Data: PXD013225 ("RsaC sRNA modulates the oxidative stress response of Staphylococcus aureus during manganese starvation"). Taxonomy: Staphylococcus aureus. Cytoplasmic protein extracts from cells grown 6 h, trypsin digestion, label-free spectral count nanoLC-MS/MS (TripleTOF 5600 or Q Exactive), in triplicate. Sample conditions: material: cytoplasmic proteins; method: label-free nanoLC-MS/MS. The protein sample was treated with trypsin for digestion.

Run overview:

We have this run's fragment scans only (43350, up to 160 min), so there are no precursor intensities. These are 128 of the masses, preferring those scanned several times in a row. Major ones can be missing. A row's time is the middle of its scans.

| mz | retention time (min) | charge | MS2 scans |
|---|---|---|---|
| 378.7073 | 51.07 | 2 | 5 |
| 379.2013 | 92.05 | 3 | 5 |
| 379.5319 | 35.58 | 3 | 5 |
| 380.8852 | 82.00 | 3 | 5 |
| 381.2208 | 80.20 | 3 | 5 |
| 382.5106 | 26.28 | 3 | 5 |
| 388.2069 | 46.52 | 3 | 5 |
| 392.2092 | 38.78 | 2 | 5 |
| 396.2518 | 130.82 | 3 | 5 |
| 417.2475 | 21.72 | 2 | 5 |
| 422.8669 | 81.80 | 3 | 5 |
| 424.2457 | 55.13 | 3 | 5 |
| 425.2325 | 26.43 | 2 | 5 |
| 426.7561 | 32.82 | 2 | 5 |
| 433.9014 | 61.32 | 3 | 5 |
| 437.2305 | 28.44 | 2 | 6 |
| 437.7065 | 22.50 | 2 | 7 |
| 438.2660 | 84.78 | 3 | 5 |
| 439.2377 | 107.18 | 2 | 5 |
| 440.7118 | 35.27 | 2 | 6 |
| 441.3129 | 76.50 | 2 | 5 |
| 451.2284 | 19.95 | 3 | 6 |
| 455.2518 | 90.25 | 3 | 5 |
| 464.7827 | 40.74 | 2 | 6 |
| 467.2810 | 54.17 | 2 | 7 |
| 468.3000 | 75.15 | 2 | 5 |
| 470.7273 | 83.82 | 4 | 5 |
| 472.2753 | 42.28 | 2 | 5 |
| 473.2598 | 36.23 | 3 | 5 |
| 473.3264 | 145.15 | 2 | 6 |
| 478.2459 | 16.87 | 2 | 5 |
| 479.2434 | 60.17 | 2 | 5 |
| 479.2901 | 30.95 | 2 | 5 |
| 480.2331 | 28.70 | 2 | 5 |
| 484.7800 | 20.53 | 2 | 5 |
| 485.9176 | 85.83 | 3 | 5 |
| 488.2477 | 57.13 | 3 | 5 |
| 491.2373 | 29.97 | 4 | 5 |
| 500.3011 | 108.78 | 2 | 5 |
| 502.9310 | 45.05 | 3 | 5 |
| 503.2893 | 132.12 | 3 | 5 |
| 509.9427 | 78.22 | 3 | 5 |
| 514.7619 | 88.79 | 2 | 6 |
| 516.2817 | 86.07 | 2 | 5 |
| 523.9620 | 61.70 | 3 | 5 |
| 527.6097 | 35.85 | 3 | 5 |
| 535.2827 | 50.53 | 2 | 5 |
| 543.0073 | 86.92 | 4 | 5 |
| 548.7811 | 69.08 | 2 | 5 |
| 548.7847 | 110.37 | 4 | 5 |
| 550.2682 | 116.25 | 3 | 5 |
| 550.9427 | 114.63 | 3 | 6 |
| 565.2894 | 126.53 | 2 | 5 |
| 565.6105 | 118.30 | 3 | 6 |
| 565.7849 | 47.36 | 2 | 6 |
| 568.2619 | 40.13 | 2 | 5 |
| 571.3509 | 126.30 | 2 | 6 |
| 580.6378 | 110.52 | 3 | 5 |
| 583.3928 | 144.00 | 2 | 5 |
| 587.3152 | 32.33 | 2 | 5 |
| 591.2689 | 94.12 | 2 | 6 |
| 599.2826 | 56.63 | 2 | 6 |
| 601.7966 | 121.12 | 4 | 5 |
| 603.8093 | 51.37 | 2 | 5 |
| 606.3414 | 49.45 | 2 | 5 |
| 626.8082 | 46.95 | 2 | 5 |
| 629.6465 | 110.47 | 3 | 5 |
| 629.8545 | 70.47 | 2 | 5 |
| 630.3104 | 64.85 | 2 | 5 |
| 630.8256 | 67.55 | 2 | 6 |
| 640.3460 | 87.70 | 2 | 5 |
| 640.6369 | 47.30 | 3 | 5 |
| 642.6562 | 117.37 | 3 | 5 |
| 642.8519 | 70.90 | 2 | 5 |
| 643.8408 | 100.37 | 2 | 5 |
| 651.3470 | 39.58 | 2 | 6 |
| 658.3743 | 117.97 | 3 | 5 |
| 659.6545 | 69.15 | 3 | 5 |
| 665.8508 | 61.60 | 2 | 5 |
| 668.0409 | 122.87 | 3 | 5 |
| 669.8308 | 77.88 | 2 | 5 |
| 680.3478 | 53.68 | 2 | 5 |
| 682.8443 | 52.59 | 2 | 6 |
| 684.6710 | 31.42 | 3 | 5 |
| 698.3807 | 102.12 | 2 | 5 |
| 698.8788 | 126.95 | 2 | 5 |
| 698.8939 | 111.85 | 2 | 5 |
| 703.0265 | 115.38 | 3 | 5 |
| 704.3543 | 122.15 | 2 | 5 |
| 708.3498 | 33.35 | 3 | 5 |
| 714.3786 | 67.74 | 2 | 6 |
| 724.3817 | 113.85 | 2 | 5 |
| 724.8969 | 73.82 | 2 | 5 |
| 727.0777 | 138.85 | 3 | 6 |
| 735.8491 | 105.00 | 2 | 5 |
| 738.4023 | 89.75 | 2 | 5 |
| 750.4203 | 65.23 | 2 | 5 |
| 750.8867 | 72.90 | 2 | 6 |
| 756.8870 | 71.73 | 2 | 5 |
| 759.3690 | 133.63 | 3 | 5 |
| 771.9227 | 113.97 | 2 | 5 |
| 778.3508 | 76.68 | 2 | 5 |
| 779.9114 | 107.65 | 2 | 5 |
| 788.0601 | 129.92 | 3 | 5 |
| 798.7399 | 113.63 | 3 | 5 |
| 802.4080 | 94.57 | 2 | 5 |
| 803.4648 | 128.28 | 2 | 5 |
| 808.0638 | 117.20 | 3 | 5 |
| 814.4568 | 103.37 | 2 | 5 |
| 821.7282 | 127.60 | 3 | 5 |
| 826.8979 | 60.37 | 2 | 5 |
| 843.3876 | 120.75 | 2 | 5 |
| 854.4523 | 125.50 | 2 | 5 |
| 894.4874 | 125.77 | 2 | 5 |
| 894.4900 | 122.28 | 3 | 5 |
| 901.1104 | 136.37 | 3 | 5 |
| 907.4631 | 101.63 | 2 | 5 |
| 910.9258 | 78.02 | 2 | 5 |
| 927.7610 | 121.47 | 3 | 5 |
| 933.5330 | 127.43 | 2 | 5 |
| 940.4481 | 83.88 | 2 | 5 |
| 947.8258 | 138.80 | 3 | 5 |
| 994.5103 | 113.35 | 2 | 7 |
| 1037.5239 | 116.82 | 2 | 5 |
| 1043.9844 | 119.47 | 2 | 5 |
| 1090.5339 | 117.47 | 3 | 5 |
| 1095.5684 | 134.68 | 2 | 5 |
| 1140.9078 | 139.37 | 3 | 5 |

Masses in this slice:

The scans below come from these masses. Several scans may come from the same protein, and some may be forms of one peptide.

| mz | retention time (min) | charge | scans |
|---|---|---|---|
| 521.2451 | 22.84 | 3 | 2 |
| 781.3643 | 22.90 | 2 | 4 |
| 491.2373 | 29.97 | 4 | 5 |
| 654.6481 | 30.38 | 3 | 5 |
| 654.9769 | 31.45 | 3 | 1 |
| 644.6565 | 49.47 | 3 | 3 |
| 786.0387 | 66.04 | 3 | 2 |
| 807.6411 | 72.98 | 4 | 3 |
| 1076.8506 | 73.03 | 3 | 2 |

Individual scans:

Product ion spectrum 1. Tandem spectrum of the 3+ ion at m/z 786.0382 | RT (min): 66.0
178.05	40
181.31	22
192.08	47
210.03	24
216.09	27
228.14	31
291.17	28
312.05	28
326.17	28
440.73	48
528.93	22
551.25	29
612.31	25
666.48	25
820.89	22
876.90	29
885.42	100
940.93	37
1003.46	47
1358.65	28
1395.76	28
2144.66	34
Fragment annotation: 291.17: y3; 1003.46: y9; 1358.65: y13; 885.42: y17++; 876.90: y17-NH3++; 940.93: y18-NH3++; 326.17: b3-H2O
Peptide call: ETLNQPGEQGNAITSHQMQSGK at M+1, toss-up
From: Lipase 2 (lip2, P10335), if the peptide is right

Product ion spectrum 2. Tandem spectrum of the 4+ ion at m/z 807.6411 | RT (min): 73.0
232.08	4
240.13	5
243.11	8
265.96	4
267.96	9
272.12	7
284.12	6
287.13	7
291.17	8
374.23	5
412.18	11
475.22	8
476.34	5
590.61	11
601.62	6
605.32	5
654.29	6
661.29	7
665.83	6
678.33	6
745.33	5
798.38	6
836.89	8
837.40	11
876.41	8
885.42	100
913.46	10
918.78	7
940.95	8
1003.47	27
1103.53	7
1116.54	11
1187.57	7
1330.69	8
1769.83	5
Fragment annotation: 291.17: y3; 678.33: y6; 1003.47: y9; 1116.54: y10; 1187.57: y11; 836.89: y16++; 1769.83: y17; 885.42: y17++; 590.61: y17+++; 475.22: b5; 1103.53: b11; 665.83: b13++; 661.29: y6-NH3; 876.41: y17-H2O++; 940.95: y18-NH3++; 272.12: b3-H2O; 798.38: b16-NH3++; 243.11: internal-NQ; 284.12: internal-PGE; 287.13: internal-TNA; 412.18: internal-QPGE; 837.40: y16++ M+1
Peptide call: TSTNAAAQKETLNQPGEQGNAITSHQMQSGK, very likely
From: Lipase 2 (lip2, P10335)

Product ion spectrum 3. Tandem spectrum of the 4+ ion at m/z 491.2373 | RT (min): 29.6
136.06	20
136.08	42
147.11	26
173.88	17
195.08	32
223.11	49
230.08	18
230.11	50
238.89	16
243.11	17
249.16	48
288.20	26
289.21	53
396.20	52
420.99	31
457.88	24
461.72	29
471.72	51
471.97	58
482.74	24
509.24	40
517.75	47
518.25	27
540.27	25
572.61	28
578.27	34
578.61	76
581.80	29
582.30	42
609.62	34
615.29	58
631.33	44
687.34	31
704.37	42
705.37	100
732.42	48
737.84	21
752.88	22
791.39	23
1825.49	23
Fragment annotation: 147.11: y1; 704.37: y6; 791.39: y7; 396.20: y7++; 517.75: y9++; 581.80: y10++; 631.33: y11++; 540.27: y14+++; 578.27: y15+++; 230.11: b2; 687.34: y6-NH3; 509.24: y9-NH3++
Peptide call: TQNDNQVKQDSERQGSK, near certain
From: Lipase 2 (lip2, P10335)

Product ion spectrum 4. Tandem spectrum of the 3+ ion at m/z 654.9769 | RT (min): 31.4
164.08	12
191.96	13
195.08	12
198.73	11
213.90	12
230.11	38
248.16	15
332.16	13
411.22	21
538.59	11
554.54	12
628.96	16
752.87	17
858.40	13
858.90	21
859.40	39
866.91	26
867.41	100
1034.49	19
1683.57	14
Fragment annotation: 1034.49: y9; 752.87: y13++; 867.41: y15++; 230.11: b2; 858.40: y15-H2O++; 858.90: y15-NH3++; 859.40: y15-NH3++ M+1
Peptide call: TQNDDQVKQDSERQGSK, toss-up
From: Lipase 2 (lip2, P10335) (or a close relative), if the peptide is right

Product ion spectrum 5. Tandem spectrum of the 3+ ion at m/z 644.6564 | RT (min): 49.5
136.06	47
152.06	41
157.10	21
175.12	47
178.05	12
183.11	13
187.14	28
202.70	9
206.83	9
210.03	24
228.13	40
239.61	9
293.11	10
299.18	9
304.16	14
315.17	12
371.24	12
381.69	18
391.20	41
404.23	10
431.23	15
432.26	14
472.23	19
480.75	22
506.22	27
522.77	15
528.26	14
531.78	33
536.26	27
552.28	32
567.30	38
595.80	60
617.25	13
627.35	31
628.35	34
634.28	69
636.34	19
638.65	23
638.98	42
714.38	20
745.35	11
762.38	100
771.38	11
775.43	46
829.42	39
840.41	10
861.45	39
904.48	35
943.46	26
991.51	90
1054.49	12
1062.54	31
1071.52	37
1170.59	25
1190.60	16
Fragment annotation: 175.12: y1; 304.16: y2; 391.20: y3; 506.22: y4; 634.28: y5; 762.38: y6; 381.69: y6++; 861.45: y7; 431.23: y7++; 552.28: y9++; 371.24: b3; 714.38: b6; 829.42: b7; 943.46: b8; 472.23: b8++; 1071.52: b9; 536.26: b9++; 1170.59: b10; 771.38: b13++; 617.25: y5-NH3; 745.35: y6-NH3; 228.13: b4-NH3++; 1054.49: b9-NH3; 187.14: a2; 638.65: parent-H2O+++; 638.98: parent-NH3+++
Peptide call: TIRTQNDNQVKQDSER, near certain
From: Lipase 2 (lip2, P10335)
Probable second peptide in the scan: VGAASETELKER [z=2] - 157.10: b2; 432.26: y3; 775.43: y6; 904.48: y7; 991.51: y8; 1062.54: y9; 1190.60: y11

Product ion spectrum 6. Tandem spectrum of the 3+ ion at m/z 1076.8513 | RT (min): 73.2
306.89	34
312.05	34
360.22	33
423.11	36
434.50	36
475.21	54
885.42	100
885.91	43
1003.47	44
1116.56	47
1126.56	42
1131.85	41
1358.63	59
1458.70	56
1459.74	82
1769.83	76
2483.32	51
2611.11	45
Fragment annotation: 1003.47: y9; 1116.56: y10; 1358.63: y13; 1769.83: y17; 885.42: y17++; 475.21: b5; 1458.70: b14
Peptide call: TSTNAAAQKETLNQPGEQGNAITSHQMQSGK at M+1, toss-up
From: Lipase 2 (lip2, P10335), if the peptide is right

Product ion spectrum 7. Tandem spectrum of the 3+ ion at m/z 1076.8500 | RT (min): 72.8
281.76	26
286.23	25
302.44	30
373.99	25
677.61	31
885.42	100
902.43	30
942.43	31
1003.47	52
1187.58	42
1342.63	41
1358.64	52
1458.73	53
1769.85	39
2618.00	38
Fragment annotation: 902.43: y8; 1003.47: y9; 1187.58: y11; 1358.64: y13; 1769.85: y17; 885.42: y17++; 1458.73: b14
Peptide call: TSTNAAAQKETLNQPGEQGNAITSHQMQSGK at M+1, toss-up
From: Lipase 2 (lip2, P10335), if the peptide is right

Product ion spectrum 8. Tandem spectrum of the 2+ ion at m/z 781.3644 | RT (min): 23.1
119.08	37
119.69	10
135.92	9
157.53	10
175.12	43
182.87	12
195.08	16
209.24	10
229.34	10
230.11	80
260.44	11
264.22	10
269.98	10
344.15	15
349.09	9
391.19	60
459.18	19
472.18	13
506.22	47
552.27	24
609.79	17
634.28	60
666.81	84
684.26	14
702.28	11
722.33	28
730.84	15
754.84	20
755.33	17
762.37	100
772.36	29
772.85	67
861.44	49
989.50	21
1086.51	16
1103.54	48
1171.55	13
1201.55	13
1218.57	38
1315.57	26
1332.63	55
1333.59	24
Relative to scan 5, this peptide measures about 370.23 Da lighter. Shared peaks include that scan's y1, y3, y4, y5, y6, y7 and y9++. Shifted by that mass: that scan's b6 to 344.15 (b3 here), b7 to 459.18 (b4 here).
Fragment annotation: 175.12: y1; 391.19: y3; 506.22: y4; 634.28: y5; 762.37: y6; 861.44: y7; 989.50: y8; 1103.54: y9; 552.27: y9++; 1218.57: y10; 609.79: y10++; 666.81: y11++; 730.84: y12++; 230.11: b2; 344.15: b3; 459.18: b4; 1086.51: y9-NH3; 1201.55: y10-NH3; 722.33: y12-NH3++; 684.26: b6-NH3; 772.36: parent-H2O++; 772.85: parent-NH3++; 472.18: internal-QNDN
Peptide call: TQNDNQVKQDSER, near certain
From: Lipase 2 (lip2, P10335)

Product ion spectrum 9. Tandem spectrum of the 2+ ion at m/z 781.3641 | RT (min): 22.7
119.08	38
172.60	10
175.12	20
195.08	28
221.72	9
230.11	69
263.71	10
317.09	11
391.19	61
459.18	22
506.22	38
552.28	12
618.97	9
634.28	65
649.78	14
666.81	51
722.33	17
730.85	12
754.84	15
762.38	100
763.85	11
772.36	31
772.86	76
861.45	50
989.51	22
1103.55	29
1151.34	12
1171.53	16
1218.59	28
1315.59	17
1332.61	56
Same precursor as scan 8 and at about the same time. Recurring here: scan 8's y6, y7, y8, y9, y9++, y10, y11++ and y12++.
Fragment annotation: 175.12: y1; 391.19: y3; 506.22: y4; 634.28: y5; 762.38: y6; 861.45: y7; 989.51: y8; 1103.55: y9; 552.28: y9++; 1218.59: y10; 1332.61: y11; 666.81: y11++; 730.85: y12++; 230.11: b2; 459.18: b4; 1171.53: b10; 1315.59: y11-NH3; 722.33: y12-NH3++; 772.36: parent-H2O++; 772.86: parent-NH3++
Peptide call: TQNDNQVKQDSER, near certain
From: Lipase 2 (lip2, P10335)

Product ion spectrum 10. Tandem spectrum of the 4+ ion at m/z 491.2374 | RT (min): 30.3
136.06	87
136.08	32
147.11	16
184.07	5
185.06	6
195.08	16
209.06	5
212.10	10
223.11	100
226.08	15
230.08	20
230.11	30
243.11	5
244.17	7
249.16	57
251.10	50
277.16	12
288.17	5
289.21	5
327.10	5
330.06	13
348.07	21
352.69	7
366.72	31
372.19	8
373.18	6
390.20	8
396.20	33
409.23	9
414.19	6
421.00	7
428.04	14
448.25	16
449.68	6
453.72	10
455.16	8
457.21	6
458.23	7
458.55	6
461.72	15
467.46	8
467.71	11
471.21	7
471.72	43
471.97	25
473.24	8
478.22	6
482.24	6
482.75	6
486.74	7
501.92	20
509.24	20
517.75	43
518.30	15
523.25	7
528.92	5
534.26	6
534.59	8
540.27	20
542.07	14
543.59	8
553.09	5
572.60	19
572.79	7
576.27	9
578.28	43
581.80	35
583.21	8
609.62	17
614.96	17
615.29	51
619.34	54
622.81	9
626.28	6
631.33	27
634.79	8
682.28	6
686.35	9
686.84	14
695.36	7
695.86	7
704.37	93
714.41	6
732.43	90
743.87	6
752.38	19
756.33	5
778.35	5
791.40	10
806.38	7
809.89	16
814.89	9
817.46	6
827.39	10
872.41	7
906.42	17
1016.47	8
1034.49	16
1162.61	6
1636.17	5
The same precursor as scan 3. Shared peaks include that scan's y6, y7, y7++, y9++, y10++, y11++, y14+++ and y15+++.
Fragment annotation: 147.11: y1; 288.17: y5++; 704.37: y6; 352.69: y6++; 791.40: y7; 396.20: y7++; 906.42: y8; 453.72: y8++; 1034.49: y9; 517.75: y9++; 581.80: y10++; 631.33: y11++; 695.36: y12++; 752.38: y13++; 501.92: y13+++; 809.89: y14++; 540.27: y14+++; 578.28: y15+++; 230.11: b2; 1016.47: y9-H2O; 509.24: y9-NH3++; 572.79: y10-H2O++; 686.84: y12-NH3++; 743.87: y13-NH3++; 212.10: b2-H2O; 827.39: b14-H2O++; 486.74: parent-H2O++++; 372.19: internal-KQD; 695.86: y12++ M+1
Peptide call: TQNDNQVKQDSERQGSK, near certain
From: Lipase 2 (lip2, P10335)

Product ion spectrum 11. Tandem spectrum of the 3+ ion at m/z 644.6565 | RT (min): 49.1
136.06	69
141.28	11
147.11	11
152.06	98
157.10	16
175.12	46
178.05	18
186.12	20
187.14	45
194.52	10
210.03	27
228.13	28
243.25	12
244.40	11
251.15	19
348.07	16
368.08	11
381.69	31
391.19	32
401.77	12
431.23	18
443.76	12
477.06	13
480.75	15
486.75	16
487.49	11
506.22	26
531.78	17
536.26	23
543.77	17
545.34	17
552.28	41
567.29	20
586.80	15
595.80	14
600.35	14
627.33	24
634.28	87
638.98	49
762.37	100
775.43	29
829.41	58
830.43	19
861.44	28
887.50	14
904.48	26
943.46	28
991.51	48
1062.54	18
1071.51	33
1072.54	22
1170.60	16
Same precursor as scan 5 and at about the same time. Shared peaks include that scan's y3, y4, y5, y6, y6++, y7, y7++ and y9++.
Fragment annotation: 175.12: y1; 391.19: y3; 506.22: y4; 634.28: y5; 762.37: y6; 381.69: y6++; 861.44: y7; 431.23: y7++; 552.28: y9++; 186.12: b3++; 600.35: b5; 829.41: b7; 943.46: b8; 1071.51: b9; 536.26: b9++; 1170.60: b10; 486.75: y8-NH3++; 543.77: y9-NH3++; 228.13: b4-NH3++; 187.14: a2; 638.98: parent-NH3+++
Peptide call: TIRTQNDNQVKQDSER, near certain
From: Lipase 2 (lip2, P10335)

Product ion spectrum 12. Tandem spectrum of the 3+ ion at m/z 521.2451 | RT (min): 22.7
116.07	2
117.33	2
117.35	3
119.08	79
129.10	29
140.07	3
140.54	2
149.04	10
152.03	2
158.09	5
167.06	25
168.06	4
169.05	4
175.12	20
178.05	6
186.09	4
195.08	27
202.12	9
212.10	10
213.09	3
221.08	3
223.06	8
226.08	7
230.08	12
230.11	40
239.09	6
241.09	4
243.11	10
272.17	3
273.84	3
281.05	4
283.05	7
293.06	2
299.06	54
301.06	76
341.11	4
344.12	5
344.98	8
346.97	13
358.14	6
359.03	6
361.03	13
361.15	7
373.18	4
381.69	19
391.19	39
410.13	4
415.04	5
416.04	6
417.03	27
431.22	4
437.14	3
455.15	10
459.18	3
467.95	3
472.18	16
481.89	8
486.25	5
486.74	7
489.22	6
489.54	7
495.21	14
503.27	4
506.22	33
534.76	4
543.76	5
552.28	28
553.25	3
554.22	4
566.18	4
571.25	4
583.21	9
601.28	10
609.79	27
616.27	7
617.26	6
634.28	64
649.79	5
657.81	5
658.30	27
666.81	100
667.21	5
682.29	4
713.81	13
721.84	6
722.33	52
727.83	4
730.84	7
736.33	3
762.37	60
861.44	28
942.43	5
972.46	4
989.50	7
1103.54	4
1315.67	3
The same neutral mass as scan 9, at another charge and at about the same time. The peaks in common include that scan's y5, y6, y7, y8, y9, y9++, y11++ and y12++.
Fragment annotation: 175.12: y1; 391.19: y3; 506.22: y4; 634.28: y5; 762.37: y6; 381.69: y6++; 861.44: y7; 431.22: y7++; 989.50: y8; 1103.54: y9; 552.28: y9++; 609.79: y10++; 666.81: y11++; 730.84: y12++; 230.11: b2; 459.18: b4; 158.09: y1-NH3; 373.18: y3-H2O; 616.27: y5-H2O; 617.26: y5-NH3; 486.25: y8-H2O++; 486.74: y8-NH3++; 543.76: y9-NH3++; 601.28: y10-NH3++; 657.81: y11-H2O++; 658.30: y11-NH3++; 721.84: y12-H2O++; 722.33: y12-NH3++; 212.10: b2-H2O; 213.09: b2-NH3; 202.12: a2; 230.08: internal-ND; 243.11: internal-QN; 344.12: internal-NDN; 358.14: internal-QND; 472.18: internal-QNDN
Peptide call: TQNDNQVKQDSER, near certain
From: Lipase 2 (lip2, P10335)

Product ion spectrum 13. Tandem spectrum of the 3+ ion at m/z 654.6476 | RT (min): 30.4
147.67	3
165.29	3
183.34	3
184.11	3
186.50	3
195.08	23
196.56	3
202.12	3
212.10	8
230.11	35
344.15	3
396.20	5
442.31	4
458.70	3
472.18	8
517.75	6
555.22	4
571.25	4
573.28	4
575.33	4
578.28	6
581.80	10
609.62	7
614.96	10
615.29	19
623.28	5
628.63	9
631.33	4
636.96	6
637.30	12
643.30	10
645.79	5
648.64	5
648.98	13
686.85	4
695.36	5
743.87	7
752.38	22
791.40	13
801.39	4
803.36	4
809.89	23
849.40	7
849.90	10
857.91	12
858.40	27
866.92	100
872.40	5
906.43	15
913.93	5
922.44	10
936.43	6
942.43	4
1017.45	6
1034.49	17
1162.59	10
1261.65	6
The same neutral mass as scan 10, in a different charge state and at about the same time. Shared peaks include that scan's y9, y9++, y10++, y11++, y12++, y13++, y14++ and y15+++.
Fragment annotation: 575.33: y5; 791.40: y7; 396.20: y7++; 906.43: y8; 1034.49: y9; 517.75: y9++; 1162.59: y10; 581.80: y10++; 1261.65: y11; 631.33: y11++; 695.36: y12++; 752.38: y13++; 809.89: y14++; 866.92: y15++; 578.28: y15+++; 230.11: b2; 344.15: b3; 1017.45: y9-NH3; 573.28: y10-NH3++; 686.85: y12-NH3++; 743.87: y13-NH3++; 801.39: y14-NH3++; 857.91: y15-H2O++; 858.40: y15-NH3++; 922.44: y16-NH3++; 212.10: b2-H2O; 555.22: b5-H2O; 202.12: a2; 648.64: parent-H2O+++; 648.98: parent-NH3+++; 472.18: internal-QNDN
Peptide call: TQNDNQVKQDSERQGSK, near certain
From: Lipase 2 (lip2, P10335)

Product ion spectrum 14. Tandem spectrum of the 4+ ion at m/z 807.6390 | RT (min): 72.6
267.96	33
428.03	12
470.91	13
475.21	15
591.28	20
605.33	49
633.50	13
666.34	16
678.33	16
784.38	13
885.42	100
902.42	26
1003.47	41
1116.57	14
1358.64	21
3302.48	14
Same precursor as scan 2 and at about the same time. The peaks in common include scan 2's b5, y6, y9, y10 and y17++.
Fragment annotation: 678.33: y6; 902.42: y8; 1003.47: y9; 1116.57: y10; 1358.64: y13; 885.42: y17++; 475.21: b5
Peptide call: TSTNAAAQKETLNQPGEQGNAITSHQMQSGK, toss-up
From: Lipase 2 (lip2, P10335), if the peptide is right

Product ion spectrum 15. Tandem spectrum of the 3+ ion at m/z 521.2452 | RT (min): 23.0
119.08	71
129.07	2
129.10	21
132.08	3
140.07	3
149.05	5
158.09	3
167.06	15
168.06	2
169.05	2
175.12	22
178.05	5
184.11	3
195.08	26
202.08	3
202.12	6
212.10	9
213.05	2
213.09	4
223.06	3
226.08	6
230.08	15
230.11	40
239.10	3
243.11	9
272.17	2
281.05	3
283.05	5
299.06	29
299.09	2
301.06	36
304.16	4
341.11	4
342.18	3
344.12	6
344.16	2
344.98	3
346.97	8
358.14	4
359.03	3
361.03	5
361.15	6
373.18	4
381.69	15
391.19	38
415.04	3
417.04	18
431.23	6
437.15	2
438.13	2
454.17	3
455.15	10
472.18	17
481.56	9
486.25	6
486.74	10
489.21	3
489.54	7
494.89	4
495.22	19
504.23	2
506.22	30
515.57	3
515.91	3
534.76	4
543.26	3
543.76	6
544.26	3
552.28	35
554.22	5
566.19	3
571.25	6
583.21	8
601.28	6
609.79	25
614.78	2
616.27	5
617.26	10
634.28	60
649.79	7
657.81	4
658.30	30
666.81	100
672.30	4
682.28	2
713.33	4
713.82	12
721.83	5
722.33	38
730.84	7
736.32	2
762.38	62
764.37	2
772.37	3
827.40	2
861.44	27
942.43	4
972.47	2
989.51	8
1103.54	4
Same neutral mass as scan 9, at another charge and at about the same time. Recurring here: that scan's y5, y6, y7, y8, y9, y9++, y11++ and y12++.
Fragment annotation: 175.12: y1; 304.16: y2; 391.19: y3; 506.22: y4; 634.28: y5; 762.38: y6; 381.69: y6++; 861.44: y7; 431.23: y7++; 989.51: y8; 1103.54: y9; 552.28: y9++; 609.79: y10++; 666.81: y11++; 730.84: y12++; 230.11: b2; 344.16: b3; 158.09: y1-NH3; 616.27: y5-H2O; 617.26: y5-NH3; 972.47: y8-NH3; 486.25: y8-H2O++; 486.74: y8-NH3++; 543.76: y9-NH3++; 601.28: y10-NH3++; 657.81: y11-H2O++; 658.30: y11-NH3++; 721.83: y12-H2O++; 722.33: y12-NH3++; 212.10: b2-H2O; 213.09: b2-NH3; 202.12: a2; 515.57: parent-NH3+++; 202.08: internal-ND-CO; 230.08: internal-ND; 243.11: internal-QN; 342.18: internal-NQV; 344.12: internal-NDN; 358.14: internal-QND; 472.18: internal-QNDN
Peptide call: TQNDNQVKQDSER, near certain
From: Lipase 2 (lip2, P10335)

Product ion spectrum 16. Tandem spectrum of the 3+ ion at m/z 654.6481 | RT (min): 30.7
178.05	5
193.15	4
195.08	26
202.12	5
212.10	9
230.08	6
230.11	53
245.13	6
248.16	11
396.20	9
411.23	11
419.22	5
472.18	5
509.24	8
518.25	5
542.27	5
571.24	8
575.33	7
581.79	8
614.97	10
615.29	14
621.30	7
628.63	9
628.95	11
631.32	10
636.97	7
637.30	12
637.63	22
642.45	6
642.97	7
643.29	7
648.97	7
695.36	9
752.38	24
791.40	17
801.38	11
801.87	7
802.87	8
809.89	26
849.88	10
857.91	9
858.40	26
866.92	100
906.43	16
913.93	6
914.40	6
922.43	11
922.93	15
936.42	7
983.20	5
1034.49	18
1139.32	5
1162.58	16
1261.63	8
Same precursor as scan 13 and at about the same time. Shared peaks include scan 13's y10, y10++, y11, y11++, y12++, y13++, y14++ and y15++.
Fragment annotation: 419.22: y4; 575.33: y5; 791.40: y7; 396.20: y7++; 906.43: y8; 1034.49: y9; 1162.58: y10; 581.79: y10++; 1261.63: y11; 631.32: y11++; 695.36: y12++; 752.38: y13++; 809.89: y14++; 866.92: y15++; 230.11: b2; 509.24: y9-NH3++; 801.38: y14-NH3++; 857.91: y15-H2O++; 858.40: y15-NH3++; 922.43: y16-NH3++; 212.10: b2-H2O; 202.12: a2; 648.97: parent-NH3+++; 230.08: internal-ND; 472.18: internal-QNDN; 922.93: y16-NH3++ M+1
Peptide call: TQNDNQVKQDSERQGSK, near certain
From: Lipase 2 (lip2, P10335)

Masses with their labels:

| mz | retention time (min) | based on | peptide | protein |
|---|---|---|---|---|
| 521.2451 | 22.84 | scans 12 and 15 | TQNDNQVKQDSER | lip2 |
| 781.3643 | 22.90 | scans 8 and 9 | TQNDNQVKQDSER | lip2 |
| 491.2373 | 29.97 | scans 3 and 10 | TQNDNQVKQDSERQGSK | lip2 |
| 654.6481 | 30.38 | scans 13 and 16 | TQNDNQVKQDSERQGSK | lip2 |
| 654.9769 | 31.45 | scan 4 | TQNDDQVKQDSERQGSK (uncertain) | lip2 (or a close relative), if the peptide is right |
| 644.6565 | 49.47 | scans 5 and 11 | TIRTQNDNQVKQDSER | lip2 |
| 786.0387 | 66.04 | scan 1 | ETLNQPGEQGNAITSHQMQSGK at M+1 (uncertain) | lip2, if the peptide is right |
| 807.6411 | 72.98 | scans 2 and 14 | TSTNAAAQKETLNQPGEQGNAITSHQMQSGK | lip2 |
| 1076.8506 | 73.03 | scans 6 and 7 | TSTNAAAQKETLNQPGEQGNAITSHQMQSGK at M+1 (uncertain) | lip2, if the peptide is right |

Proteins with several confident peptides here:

- Scans 2, 3, 5, 8, 9, 10, 11, 12, 13, 15 and 16: 4 peptides of Lipase 2 (lip2, P10335). These scans cover residues 41-71 and 106-125 of its 690 residues. Scans 1, 4, 6, 7 and 14 may belong here too.